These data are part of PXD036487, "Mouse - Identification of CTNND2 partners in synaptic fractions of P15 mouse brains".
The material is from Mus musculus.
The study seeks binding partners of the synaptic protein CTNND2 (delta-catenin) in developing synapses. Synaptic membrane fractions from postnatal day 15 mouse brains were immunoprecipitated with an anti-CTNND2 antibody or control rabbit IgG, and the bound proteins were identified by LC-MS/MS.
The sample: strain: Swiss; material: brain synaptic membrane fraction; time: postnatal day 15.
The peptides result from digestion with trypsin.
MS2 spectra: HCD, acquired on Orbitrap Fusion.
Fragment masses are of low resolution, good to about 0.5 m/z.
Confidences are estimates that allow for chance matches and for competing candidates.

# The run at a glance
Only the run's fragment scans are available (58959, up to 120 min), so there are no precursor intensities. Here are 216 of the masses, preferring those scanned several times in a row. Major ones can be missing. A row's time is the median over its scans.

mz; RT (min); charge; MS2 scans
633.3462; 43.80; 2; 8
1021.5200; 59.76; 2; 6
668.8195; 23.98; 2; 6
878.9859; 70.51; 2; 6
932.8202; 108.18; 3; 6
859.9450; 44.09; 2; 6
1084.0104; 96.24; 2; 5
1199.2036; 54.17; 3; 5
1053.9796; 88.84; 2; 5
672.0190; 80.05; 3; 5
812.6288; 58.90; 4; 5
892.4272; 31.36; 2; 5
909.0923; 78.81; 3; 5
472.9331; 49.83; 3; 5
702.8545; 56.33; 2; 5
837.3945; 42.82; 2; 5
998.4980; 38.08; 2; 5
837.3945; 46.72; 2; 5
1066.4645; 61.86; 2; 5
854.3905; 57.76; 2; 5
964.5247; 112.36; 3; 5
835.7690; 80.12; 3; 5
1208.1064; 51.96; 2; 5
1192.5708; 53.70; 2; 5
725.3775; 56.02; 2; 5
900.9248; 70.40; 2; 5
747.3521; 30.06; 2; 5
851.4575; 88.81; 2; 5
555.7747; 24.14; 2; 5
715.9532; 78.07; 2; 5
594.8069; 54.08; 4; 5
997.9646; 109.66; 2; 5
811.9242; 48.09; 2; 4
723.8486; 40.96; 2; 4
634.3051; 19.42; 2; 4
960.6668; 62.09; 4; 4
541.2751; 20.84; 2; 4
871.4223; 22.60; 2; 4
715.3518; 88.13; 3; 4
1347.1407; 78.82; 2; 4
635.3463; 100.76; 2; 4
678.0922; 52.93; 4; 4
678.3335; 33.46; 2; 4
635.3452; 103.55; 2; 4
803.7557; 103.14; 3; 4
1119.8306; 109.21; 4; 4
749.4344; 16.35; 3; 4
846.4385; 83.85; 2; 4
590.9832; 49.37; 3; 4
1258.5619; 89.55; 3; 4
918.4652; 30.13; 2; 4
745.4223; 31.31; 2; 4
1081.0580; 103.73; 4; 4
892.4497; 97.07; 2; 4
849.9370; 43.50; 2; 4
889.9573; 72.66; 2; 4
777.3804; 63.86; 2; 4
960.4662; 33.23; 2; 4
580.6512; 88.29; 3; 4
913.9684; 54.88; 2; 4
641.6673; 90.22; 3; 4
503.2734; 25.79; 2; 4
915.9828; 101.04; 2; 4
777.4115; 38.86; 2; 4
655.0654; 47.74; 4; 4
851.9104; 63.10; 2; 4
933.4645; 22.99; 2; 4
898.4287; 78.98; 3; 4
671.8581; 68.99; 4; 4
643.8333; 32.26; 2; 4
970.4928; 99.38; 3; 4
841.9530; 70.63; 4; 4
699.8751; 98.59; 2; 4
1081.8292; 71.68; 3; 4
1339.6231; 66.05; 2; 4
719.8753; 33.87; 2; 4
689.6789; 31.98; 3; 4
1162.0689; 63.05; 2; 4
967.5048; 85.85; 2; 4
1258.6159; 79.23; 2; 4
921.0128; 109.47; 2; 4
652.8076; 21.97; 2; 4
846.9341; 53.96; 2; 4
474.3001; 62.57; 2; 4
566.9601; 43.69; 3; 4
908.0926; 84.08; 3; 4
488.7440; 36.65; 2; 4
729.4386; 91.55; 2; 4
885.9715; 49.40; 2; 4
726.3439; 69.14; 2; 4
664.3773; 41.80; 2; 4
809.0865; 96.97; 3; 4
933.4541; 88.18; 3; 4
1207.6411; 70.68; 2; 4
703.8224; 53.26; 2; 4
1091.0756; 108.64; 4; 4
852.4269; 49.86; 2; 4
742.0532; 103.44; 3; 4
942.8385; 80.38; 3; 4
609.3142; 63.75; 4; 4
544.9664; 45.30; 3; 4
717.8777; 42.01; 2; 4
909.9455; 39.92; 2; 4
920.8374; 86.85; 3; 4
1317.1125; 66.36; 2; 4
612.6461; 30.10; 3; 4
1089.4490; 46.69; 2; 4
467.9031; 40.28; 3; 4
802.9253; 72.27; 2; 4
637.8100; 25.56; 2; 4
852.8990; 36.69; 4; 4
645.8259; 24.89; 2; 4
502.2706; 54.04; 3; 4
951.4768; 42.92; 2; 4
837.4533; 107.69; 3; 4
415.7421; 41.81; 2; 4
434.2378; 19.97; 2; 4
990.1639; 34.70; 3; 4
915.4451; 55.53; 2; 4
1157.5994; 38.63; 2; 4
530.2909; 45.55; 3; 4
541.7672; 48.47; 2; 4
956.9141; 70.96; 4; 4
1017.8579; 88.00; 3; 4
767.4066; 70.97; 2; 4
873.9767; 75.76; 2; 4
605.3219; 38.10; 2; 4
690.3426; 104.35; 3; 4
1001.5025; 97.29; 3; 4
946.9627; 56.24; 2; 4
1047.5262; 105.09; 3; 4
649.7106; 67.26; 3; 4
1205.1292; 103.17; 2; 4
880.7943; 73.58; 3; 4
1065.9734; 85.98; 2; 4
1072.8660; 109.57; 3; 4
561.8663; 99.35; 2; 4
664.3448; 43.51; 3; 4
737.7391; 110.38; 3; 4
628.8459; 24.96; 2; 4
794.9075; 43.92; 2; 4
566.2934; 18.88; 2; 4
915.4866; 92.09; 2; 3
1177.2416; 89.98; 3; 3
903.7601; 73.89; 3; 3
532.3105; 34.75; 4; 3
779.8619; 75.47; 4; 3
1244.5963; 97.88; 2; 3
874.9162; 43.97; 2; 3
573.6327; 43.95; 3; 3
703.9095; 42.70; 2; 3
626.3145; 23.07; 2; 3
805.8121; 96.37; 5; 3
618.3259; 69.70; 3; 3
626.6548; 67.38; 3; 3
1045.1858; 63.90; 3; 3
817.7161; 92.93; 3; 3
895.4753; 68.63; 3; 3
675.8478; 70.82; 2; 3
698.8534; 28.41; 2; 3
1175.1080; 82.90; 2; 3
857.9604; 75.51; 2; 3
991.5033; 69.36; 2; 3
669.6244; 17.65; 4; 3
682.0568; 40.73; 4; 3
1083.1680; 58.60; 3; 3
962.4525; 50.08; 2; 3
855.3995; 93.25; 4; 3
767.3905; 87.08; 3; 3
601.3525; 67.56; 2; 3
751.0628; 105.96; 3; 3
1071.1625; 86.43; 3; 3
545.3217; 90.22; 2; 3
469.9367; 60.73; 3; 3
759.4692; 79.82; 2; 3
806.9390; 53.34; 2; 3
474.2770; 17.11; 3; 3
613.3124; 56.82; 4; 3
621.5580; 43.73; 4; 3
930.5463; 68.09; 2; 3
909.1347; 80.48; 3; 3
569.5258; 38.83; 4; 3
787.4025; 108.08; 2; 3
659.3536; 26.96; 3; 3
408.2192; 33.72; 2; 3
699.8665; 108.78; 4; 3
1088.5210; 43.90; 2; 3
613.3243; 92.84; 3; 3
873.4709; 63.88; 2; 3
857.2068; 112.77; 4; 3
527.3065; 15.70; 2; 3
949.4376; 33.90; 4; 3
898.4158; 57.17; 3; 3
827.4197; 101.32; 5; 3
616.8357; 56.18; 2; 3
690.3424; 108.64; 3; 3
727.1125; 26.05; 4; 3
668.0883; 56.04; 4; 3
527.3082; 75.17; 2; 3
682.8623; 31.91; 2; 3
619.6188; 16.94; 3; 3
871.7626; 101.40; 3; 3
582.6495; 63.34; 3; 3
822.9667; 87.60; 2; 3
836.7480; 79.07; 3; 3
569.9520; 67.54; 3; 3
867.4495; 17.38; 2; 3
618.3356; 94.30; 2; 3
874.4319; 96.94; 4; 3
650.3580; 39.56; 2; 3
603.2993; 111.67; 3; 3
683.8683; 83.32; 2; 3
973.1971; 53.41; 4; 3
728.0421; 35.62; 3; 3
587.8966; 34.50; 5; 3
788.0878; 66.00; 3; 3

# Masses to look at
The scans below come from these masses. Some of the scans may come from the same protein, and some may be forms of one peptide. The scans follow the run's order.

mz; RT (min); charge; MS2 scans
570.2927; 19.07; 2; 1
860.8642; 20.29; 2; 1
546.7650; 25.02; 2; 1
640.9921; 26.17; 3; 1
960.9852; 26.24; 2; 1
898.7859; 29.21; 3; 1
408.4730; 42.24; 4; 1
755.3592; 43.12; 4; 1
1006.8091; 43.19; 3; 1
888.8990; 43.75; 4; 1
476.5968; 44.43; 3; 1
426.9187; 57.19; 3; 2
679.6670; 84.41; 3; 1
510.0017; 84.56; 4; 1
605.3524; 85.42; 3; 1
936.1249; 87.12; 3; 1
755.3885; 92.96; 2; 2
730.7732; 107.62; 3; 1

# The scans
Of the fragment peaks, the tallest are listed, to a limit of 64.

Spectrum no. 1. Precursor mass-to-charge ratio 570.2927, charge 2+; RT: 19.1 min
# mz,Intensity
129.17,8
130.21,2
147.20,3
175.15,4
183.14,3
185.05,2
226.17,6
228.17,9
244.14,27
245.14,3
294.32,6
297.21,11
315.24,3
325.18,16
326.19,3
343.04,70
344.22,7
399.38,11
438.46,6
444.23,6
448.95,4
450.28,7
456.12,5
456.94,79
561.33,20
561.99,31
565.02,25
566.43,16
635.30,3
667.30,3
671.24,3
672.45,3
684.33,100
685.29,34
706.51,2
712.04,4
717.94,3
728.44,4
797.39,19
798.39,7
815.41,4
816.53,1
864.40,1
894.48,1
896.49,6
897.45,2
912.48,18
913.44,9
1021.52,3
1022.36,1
Fragment assignments: 175.15 y1, 226.17 b2-H2O, 244.14 b2 or y2-H2O, 294.32 y5++, 315.24 a3, 325.18 b3-H2O, 343.04 b3 or y6++, 399.38 y7++, 448.95 y8++, 450.28 y4, 456.12 b4, 561.33 parent-H2O++, 667.30 y6-NH3, 672.45 b6-H2O, 684.33 y6, 685.29 y6 M+1, 797.39 y7, 798.39 y7 M+1, 896.49 y8, 897.45 y8 M+1
Candidates:
* ENVLPHSTSR, confident

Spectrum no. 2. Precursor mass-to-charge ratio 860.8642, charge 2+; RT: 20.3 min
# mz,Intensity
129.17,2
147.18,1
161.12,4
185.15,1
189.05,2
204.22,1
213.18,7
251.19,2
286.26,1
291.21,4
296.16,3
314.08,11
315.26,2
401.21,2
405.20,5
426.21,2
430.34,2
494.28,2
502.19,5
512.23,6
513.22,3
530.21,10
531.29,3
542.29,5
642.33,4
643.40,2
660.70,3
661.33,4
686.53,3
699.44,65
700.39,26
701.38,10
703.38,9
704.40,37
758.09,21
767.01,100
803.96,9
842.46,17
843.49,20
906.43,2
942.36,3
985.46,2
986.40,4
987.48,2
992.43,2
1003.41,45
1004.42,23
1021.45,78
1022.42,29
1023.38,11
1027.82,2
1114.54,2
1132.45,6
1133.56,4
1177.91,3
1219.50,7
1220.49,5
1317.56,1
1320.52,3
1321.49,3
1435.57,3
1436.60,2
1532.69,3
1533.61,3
Fragment assignments: 147.18 y1, 161.12 a2, 189.05 b2, 204.22 y2, 291.21 y3, 401.21 b4, 405.20 y4, 502.19 b5, 542.29 y5, 660.70 y12++, 758.09 y14-H2O++, 767.01 y14++, 906.43 y8, 985.46 y9-H2O, 986.40 y9-NH3, 987.48 y9-NH3 M+1, 1003.41 y9, 1004.42 y9 M+1, 1114.54 y10-H2O, 1132.45 y10, 1133.56 y10 M+1, 1219.50 y11, 1220.49 y11 M+1, 1320.52 y12, 1321.49 y12 M+1, 1435.57 y13, 1436.60 y13 M+1, 1532.69 y14, 1533.61 y14 M+1
Candidates:
* GMPDTSEPSNYHNSGK, confident

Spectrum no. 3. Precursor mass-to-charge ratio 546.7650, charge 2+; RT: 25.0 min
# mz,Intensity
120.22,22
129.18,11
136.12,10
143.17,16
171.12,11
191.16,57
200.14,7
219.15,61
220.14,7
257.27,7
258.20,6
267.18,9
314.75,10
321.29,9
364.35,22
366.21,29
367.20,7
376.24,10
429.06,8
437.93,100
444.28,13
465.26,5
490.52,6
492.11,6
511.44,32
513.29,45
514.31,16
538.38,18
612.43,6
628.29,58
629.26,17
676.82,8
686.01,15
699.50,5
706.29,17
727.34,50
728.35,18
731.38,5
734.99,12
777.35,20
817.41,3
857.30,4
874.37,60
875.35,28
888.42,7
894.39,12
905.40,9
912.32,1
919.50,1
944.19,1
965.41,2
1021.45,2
Fragment assignments: 120.22 immonium F, 191.16 a2, 219.15 b2, 257.27 y4++, 314.75 y5++, 364.35 y6++, 366.21 b3, 367.20 b3 M+1, 376.24 y3, 437.93 y7++, 465.26 b4, 511.44 y8++, 513.29 y4, 514.31 y4 M+1, 628.29 y5, 629.26 y5 M+1, 727.34 y6, 728.35 y6 M+1, 874.37 y7, 875.35 y7 M+1, 1021.45 y8
Candidates:
* AFFVDHNSR, confident

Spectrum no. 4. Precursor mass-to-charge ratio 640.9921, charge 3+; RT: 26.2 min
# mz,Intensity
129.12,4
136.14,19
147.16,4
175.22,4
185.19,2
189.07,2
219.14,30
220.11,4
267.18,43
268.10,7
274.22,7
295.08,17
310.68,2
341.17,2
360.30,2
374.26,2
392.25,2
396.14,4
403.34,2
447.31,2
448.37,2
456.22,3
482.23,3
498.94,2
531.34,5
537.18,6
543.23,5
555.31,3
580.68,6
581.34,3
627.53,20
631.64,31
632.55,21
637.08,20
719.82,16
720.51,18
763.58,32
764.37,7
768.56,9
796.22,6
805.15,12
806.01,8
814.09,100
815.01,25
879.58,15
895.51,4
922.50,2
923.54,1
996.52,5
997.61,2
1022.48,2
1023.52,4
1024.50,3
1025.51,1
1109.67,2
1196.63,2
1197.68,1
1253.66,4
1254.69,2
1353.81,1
Fragment assignments: 136.14 immonium Y, 175.22 y1, 267.18 a2, 274.22 y2, 295.08 b2, 396.14 b3, 403.34 y3, 498.94 y8++, 531.34 y4, 543.23 y15+++, 555.31 y9++, 627.53 y11++ or b12++, 719.82 y13++, 763.58 y14++, 805.15 y15-H2O++, 814.09 y15++, 879.58 y16++, 895.51 y7, 996.52 y8, 997.61 y8 M+1, 1109.67 y9, 1196.63 y10, 1197.68 y10 M+1
Candidates:
* YMTSGQGSLTLNHKEVR, confident

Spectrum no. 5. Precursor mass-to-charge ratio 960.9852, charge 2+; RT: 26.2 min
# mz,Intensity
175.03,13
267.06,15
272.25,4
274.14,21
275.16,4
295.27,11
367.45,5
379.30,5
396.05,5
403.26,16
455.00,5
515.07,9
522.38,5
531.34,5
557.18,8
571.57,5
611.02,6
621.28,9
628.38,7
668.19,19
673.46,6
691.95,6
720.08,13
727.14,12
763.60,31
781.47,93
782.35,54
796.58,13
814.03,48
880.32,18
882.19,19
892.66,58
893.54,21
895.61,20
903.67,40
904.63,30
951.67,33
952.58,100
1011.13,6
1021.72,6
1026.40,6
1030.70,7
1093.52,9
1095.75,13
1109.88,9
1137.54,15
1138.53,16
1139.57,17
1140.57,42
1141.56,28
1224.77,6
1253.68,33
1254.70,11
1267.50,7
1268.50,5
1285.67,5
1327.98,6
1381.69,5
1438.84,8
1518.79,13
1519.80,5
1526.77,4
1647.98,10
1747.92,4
Same neutral mass as scan 4, in a different charge state and at about the same time. Shared peaks include that scan's y2, y3, y4, y7, y9, y13++, y14++ and y15++.
Fragment assignments: 175.03 y1, 267.06 a2, 274.14 y2, 295.27 b2, 396.05 b3, 403.26 y3, 522.38 b5-H2O, 531.34 y4, 668.19 b6, 720.08 y13++, 763.60 y14++, 814.03 y15++, 895.61 y7, 951.67 parent-H2O++, 1026.40 b10, 1109.88 y9, 1139.57 b11, 1253.68 y11, 1254.70 y11 M+1, 1381.69 y12, 1438.84 y13, 1518.79 b14, 1519.80 b14 M+1, 1647.98 b15
Candidates:
* YMTSGQGSLTLNHKEVR, confident

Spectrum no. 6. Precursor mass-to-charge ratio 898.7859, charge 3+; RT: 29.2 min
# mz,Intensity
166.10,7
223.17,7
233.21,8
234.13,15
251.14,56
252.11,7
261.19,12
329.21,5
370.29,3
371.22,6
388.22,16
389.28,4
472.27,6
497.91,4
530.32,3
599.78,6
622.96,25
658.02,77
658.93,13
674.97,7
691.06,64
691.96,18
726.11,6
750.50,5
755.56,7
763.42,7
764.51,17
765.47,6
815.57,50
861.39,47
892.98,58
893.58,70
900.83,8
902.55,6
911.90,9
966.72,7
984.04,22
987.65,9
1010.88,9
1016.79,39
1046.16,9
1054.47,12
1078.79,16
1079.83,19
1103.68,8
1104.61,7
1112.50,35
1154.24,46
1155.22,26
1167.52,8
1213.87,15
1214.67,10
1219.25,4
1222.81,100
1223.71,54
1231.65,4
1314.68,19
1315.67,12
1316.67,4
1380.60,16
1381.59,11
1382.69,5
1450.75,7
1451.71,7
Fragment assignments: 223.17 a2, 233.21 b2-H2O, 234.13 y2, 251.14 b2, 370.29 b3-H2O, 371.22 y3, 388.22 b3, 389.28 b3 M+1, 472.27 y4, 622.96 b10++, 726.11 y12++, 755.56 b13-H2O++, 763.42 y6, 764.51 b13++, 815.57 y20+++, 861.39 y14++ or y21+++, 892.98 parent-H2O+++, 893.58 b15-H2O++, 902.55 b15++, 966.72 b16++, 1054.47 y8, 1112.50 b18++ or b9-NH3, 1154.24 y19++, 1167.52 y9, 1213.87 y20-H2O++, 1222.81 y20++, 1450.75 y12, 1451.71 y12 M+1
Candidates:
* LHHTQNLERDPSVLYQYQTHSK, confident

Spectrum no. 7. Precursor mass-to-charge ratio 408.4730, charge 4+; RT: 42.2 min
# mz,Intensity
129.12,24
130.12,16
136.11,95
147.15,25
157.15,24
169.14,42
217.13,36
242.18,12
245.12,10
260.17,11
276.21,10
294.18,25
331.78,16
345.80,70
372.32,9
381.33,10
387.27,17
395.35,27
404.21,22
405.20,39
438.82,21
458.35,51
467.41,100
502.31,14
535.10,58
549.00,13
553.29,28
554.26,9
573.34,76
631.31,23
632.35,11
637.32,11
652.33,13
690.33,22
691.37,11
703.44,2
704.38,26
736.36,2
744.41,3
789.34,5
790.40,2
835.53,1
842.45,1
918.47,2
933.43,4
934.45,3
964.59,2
Fragment assignments: 129.12 a1 or y1-H2O, 136.11 immonium Y, 147.15 y1, 242.18 a2, 276.21 y2-H2O, 294.18 y2, 345.80 b6++, 395.35 b7++, 405.20 y3-NH3, 438.82 b8++, 458.35 b9-H2O++, 467.41 b9++, 549.00 b10++, 553.29 b5, 554.26 b5 M+1, 690.33 b6, 691.37 b6 M+1, 789.34 b7, 790.40 b7 M+1, 842.45 y7, 933.43 b9, 934.45 b9 M+1
Candidates:
* RLPADHVSGYLQFK, confident

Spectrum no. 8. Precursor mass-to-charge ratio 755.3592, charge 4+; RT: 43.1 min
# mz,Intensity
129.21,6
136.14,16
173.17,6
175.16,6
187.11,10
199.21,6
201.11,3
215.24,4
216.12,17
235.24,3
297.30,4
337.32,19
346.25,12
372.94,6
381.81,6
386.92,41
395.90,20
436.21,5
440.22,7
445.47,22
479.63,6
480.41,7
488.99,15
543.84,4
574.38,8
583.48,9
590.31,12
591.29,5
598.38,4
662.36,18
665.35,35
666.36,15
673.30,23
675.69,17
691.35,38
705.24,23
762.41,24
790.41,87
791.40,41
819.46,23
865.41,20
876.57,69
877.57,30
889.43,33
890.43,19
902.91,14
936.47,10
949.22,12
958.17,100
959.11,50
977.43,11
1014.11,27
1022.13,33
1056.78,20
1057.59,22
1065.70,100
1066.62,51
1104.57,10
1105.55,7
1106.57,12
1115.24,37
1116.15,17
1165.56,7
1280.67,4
Fragment assignments: 129.21 a1, 136.14 immonium Y, 175.16 y1, 346.25 b6++, 395.90 b7++, 440.22 y3, 445.47 b8++, 488.99 b9++, 583.48 y9++, 590.31 b5, 591.29 b5 M+1, 665.35 y5, 666.36 y5 M+1, 673.30 b6-H2O, 691.35 b6, 790.41 b7, 791.40 b7 M+1, 865.41 y7, 876.57 y14++, 889.43 b8, 890.43 b8 M+1, 958.17 y15++, 1022.13 y16++, 1065.70 y17++, 1104.57 b10, 1105.55 b10 M+1, 1115.24 y18++, 1165.56 y9
Candidates:
* RQSSMTVVSQYDNLEDYHSLPQHQR, confident

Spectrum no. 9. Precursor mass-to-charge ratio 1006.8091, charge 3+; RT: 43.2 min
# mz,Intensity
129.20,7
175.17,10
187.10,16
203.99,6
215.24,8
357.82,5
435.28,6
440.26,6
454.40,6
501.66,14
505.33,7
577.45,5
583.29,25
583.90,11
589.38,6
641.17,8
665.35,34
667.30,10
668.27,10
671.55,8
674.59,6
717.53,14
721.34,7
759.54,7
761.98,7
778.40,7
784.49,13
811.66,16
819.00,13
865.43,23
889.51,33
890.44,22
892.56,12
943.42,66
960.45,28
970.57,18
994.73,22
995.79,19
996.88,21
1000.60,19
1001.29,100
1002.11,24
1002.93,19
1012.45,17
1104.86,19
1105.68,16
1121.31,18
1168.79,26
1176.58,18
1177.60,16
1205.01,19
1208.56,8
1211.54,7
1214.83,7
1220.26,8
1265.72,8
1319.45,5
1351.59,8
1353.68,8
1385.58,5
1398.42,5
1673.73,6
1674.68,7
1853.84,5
Same neutral mass as scan 8, in a different charge state and at about the same time. The peaks in common include that scan's b8, y1, y3, y5, y7 and y9++.
Fragment assignments: 129.20 a1, 175.17 y1, 187.10 b3++, 440.26 y3, 501.66 y8++, 583.29 y9++, 641.17 y10++, 665.35 y5, 761.98 y12++, 778.40 y6, 819.00 y13++, 865.43 y7, 889.51 b8, 890.44 b8 M+1, 1121.31 b19++, 1168.79 b20-H2O++, 1853.84 b16
Candidates:
* RQSSMTVVSQYDNLEDYHSLPQHQR, confident

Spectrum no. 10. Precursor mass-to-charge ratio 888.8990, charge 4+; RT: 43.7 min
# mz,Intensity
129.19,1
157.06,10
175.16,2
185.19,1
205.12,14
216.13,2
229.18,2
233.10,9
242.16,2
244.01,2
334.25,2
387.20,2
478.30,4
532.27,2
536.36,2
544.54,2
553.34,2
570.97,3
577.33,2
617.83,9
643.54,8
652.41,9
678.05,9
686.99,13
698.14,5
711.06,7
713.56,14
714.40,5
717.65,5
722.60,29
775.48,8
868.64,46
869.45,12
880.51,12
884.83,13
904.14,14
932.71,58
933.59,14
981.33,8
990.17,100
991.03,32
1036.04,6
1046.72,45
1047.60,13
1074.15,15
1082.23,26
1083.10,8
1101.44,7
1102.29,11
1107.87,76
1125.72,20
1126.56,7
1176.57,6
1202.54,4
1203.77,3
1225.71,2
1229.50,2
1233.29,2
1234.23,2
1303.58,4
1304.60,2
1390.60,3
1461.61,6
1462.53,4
Fragment assignments: 157.06 y1-H2O, 175.16 y1, 205.12 a2, 233.10 b2, 478.30 y3, 617.83 y10++, 652.41 b11++, 686.99 b12-H2O++, 698.14 y19+++, 711.06 y12++, 775.48 y13++, 868.64 b24+++ or y15++, 884.83 parent-H2O++++, 904.14 y16++, 932.71 y17++, 990.17 y18++, 1036.04 y28+++, 1046.72 y19++, 1074.15 y29+++, 1082.23 y20++, 1102.29 b21++, 1107.87 y30+++, 1125.72 y21++, 1202.54 b10, 1303.58 b11, 1304.60 b11 M+1, 1390.60 b12, 1461.61 b13, 1462.53 b13 M+1
Candidates:
* TMTNERPEENTSAIDGAGEEADFHQASADFRR, confident

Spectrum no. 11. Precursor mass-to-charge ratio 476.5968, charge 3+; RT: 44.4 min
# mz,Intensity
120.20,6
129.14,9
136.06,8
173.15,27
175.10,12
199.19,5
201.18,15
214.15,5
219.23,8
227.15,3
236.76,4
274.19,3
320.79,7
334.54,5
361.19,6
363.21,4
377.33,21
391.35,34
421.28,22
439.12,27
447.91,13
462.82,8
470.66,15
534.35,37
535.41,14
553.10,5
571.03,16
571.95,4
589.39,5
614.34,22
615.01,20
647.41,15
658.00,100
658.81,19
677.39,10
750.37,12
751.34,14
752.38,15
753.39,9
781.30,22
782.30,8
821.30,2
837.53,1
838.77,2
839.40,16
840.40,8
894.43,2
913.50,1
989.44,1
Fragment assignments: 120.20 immonium F, 173.15 a2, 175.10 y1, 201.18 b2, 274.19 y2, 391.35 b7++, 421.28 y3, 447.91 b8++, 470.66 parent-H2O+++, 534.35 y4, 571.03 y9++, 614.34 y10++, 647.41 y5, 658.00 y11++, 781.30 b7, 782.30 b7 M+1, 894.43 b8, 913.50 y7
Candidates:
* (+42.01)-ASSAREHLLFVR, confident

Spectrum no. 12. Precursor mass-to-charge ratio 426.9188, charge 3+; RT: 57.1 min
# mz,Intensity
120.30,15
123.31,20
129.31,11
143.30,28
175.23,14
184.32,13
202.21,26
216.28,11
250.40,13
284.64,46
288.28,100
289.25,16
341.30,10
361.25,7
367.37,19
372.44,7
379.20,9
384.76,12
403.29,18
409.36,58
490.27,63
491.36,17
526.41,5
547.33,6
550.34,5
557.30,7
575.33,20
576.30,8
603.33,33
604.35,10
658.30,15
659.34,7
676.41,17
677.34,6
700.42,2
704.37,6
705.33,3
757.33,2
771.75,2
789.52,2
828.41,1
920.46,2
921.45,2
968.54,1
Fragment assignments: 120.30 immonium F, 175.23 y1, 202.21 y3++, 288.28 y2, 341.30 b3, 403.29 y3, 490.27 y4, 491.36 y4 M+1, 557.30 b5-H2O, 575.33 b5, 576.30 b5 M+1, 603.33 y5, 604.35 y5 M+1, 676.41 b6, 677.34 b6 M+1, 704.37 y6, 705.33 y6 M+1, 789.52 b7, 920.46 y8-H2O
Candidates:
* KLVSFTLSDLR, confident

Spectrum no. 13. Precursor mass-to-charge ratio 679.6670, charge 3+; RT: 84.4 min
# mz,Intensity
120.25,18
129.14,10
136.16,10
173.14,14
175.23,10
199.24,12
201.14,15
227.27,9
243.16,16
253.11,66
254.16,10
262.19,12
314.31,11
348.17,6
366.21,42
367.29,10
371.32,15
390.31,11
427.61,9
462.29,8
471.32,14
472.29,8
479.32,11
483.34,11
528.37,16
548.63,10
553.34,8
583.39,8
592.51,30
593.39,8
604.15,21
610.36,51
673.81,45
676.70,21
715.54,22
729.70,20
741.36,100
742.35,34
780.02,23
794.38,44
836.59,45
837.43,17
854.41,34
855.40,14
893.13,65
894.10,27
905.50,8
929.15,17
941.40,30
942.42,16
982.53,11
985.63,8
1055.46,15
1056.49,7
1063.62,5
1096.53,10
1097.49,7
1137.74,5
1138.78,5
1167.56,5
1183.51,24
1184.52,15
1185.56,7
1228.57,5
Fragment assignments: 129.14 y1-H2O, 136.16 immonium Y, 253.11 b2, 348.17 b3-H2O, 366.21 b3, 367.29 b3 M+1, 371.32 y6++, 390.31 y3, 471.32 b8++, 479.32 b4, 528.37 b9++, 553.34 y4, 583.39 b10-H2O++, 592.51 b10++, 610.36 y5, 673.81 parent-H2O+++, 715.54 y12++, 741.36 y6, 742.35 y6 M+1, 780.02 y13++, 794.38 b7, 836.59 y14++, 854.41 y7, 855.40 y7 M+1, 893.13 y15++, 941.40 b8, 942.42 b8 M+1, 982.53 y8, 1055.46 b9, 1056.49 b9 M+1, 1096.53 y9, 1097.49 y9 M+1, 1183.51 b10, 1184.52 b10 M+1
Candidates:
* DHLLEDAFNQIMGYSRK, confident

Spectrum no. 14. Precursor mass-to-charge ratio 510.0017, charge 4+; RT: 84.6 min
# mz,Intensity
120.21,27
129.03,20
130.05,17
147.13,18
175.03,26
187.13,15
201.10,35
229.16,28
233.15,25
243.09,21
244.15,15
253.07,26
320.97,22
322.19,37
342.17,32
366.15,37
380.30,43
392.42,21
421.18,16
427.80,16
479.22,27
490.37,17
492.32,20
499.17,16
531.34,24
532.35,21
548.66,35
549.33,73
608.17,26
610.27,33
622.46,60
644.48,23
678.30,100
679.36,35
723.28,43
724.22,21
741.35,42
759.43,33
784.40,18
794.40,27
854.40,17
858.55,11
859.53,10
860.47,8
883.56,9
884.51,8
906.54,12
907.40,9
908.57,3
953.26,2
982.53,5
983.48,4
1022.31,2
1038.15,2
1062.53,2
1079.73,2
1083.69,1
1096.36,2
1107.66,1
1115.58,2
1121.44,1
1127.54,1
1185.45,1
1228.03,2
Same neutral mass as scan 13, in a different charge state and at about the same time. The peaks in common include that scan's b3, b4, b7, y5, y6, y7, y8 and y9.
Fragment assignments: 129.03 y1-H2O, 147.13 y1, 253.07 b2, 366.15 b3, 427.80 y7++, 479.22 b4, 548.66 y9++, 608.17 b5, 610.27 y5, 622.46 y10++, 723.28 b6, 724.22 b6 M+1, 741.35 y6, 794.40 b7, 854.40 y7, 982.53 y8, 983.48 y8 M+1, 1096.36 y9
Candidates:
* DHLLEDAFNQIMGYSRK, confident

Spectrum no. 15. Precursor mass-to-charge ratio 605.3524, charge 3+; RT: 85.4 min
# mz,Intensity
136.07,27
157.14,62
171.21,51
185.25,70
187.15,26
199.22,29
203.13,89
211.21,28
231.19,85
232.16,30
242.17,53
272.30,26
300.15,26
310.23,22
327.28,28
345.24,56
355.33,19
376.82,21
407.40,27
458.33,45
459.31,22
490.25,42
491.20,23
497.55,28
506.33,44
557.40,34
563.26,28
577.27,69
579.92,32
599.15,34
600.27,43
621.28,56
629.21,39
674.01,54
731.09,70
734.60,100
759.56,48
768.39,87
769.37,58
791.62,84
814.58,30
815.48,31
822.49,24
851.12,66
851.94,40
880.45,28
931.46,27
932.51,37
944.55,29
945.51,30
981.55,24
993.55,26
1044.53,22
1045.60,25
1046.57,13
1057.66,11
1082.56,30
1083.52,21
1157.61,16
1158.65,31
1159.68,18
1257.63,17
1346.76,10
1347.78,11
Fragment assignments: 171.21 b2, 231.19 y3++, 242.17 b3, 327.28 a4, 345.24 y5++, 355.33 b4, 563.26 b12++, 674.01 y12++, 822.49 y15++, 851.12 y16++, 944.55 y8, 1057.66 y9, 1346.76 y12
Candidates:
* LGALLDSSIAIAEVWKK, confident

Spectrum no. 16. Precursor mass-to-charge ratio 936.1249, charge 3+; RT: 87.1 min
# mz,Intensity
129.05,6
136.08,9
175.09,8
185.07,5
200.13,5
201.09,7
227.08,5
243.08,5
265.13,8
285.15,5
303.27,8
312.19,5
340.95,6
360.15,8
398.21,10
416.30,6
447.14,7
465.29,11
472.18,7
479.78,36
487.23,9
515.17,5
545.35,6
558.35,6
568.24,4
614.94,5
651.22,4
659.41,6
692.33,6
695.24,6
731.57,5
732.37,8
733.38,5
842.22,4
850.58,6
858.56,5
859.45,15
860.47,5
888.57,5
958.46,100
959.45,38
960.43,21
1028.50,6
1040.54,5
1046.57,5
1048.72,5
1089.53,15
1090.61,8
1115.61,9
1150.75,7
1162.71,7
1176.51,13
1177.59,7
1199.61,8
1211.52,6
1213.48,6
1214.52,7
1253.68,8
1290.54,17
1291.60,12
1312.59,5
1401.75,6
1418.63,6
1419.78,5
Fragment assignments: 136.08 immonium Y, 175.09 y1, 265.13 b2, 285.15 y2-H2O, 303.27 y2, 360.15 b3-H2O, 398.21 y3-H2O, 416.30 y3, 447.14 b4-H2O, 465.29 b4, 479.78 y8++, 487.23 y4, 659.41 b12++, 732.37 y6, 733.38 y6 M+1, 850.58 b16-H2O++, 859.45 b16++, 958.46 y8, 959.45 y8 M+1, 1028.50 b9-H2O, 1046.57 b9, 1089.53 y9, 1090.61 y9 M+1, 1115.61 b10-H2O, 1176.51 y10, 1177.59 y10 M+1, 1290.54 y11, 1291.60 y11 M+1, 1418.63 y12, 1419.78 y12 M+1
Candidates:
* YTLSPENLQSLAAQNSMPENMALQR, confident

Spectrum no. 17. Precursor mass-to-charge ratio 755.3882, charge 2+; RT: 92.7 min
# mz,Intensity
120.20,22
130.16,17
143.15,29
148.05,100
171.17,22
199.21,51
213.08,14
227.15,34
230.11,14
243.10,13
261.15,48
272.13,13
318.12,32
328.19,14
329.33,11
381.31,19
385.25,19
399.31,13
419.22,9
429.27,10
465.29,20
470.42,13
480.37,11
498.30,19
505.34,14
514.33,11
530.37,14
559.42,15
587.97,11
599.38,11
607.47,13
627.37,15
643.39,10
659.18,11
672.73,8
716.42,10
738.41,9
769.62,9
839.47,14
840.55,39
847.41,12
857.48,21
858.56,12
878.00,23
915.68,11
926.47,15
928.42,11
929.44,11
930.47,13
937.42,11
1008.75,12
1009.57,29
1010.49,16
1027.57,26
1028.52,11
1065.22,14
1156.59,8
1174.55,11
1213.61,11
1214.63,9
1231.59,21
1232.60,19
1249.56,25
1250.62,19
Fragment assignments: 120.20 immonium F, 148.05 y1, 199.21 a2, 227.15 b2, 243.10 y2-H2O, 261.15 y2, 318.12 y3, 328.19 b3, 381.31 b4-H2O, 399.31 b4, 465.29 y4, 470.42 a5, 480.37 b5-H2O, 498.30 b5, 599.38 a6, 627.37 b6, 738.41 b7-H2O, 839.47 b8-H2O, 857.48 b8, 858.56 b8 M+1, 926.47 b9-H2O, 1027.57 b10-H2O, 1028.52 b10-H2O M+1, 1174.55 b11-H2O, 1231.59 b12-H2O, 1232.60 b12-H2O M+1, 1249.56 b12, 1250.62 b12 M+1
Candidates:
* LLTAVEETSTFGLE, confident

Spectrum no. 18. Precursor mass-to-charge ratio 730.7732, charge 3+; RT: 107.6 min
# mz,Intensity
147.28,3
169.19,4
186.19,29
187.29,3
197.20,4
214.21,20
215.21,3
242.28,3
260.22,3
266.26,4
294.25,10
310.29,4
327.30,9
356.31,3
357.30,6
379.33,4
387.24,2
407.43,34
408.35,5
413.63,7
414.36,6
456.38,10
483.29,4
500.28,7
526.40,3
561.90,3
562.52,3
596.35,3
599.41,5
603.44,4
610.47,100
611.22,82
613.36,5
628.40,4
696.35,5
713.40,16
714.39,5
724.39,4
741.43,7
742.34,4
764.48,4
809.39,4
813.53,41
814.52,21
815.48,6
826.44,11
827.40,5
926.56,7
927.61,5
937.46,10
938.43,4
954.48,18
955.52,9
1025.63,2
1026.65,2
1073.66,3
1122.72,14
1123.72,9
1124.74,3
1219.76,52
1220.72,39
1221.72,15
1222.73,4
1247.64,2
Fragment assignments: none made
Candidates: unknown

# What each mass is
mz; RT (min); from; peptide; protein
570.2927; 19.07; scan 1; ENVLPHSTSR; Hecw2
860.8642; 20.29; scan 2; GMPDTSEPSNYHNSGK; Arhgap32
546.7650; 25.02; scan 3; AFFVDHNSR; Hecw2
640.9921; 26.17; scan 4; YMTSGQGSLTLNHKEVR; Arhgap32
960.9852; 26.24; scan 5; YMTSGQGSLTLNHKEVR; Arhgap32
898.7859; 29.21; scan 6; LHHTQNLERDPSVLYQYQTHSK; Arhgap32
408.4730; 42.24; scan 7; RLPADHVSGYLQFK; Hecw2
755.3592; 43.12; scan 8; RQSSMTVVSQYDNLEDYHSLPQHQR; Arhgap32
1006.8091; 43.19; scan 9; RQSSMTVVSQYDNLEDYHSLPQHQR; Arhgap32
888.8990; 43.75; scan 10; TMTNERPEENTSAIDGAGEEADFHQASADFRR; Hecw2
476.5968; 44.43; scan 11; (+42.01)-ASSAREHLLFVR; Hecw2
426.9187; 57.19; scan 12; KLVSFTLSDLR; Hecw2
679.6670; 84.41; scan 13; DHLLEDAFNQIMGYSRK; Hecw2
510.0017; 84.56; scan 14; DHLLEDAFNQIMGYSRK; Hecw2
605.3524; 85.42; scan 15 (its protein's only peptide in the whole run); LGALLDSSIAIAEVWKK; Custos (rests on one peptide)
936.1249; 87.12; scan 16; YTLSPENLQSLAAQNSMPENMALQR; Hecw2
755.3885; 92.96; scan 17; LLTAVEETSTFGLE; Hecw2 (or a close relative)
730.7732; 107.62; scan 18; no label; -

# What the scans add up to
- Scans 1, 3, 7, 10, 11, 12, 13, 14, 16 and 17: 9 peptides of E3 ubiquitin-protein ligase HECW2 (Hecw2, Q6I6G8). These scans cover residues 2-13, 21-45, 183-193, 305-318, 875-916, 1007-1015, 1229-1245 and 1565-1578 of its 1578 residues. 1 of the peptides could also come from a close relative.
- Scans 2, 4, 5, 6, 8 and 9: 4 peptides of Rho GTPase-activating protein 32 (Arhgap32, Q811P8). These scans cover residues 1913-1945 and 1993-2039 of its 2089 residues.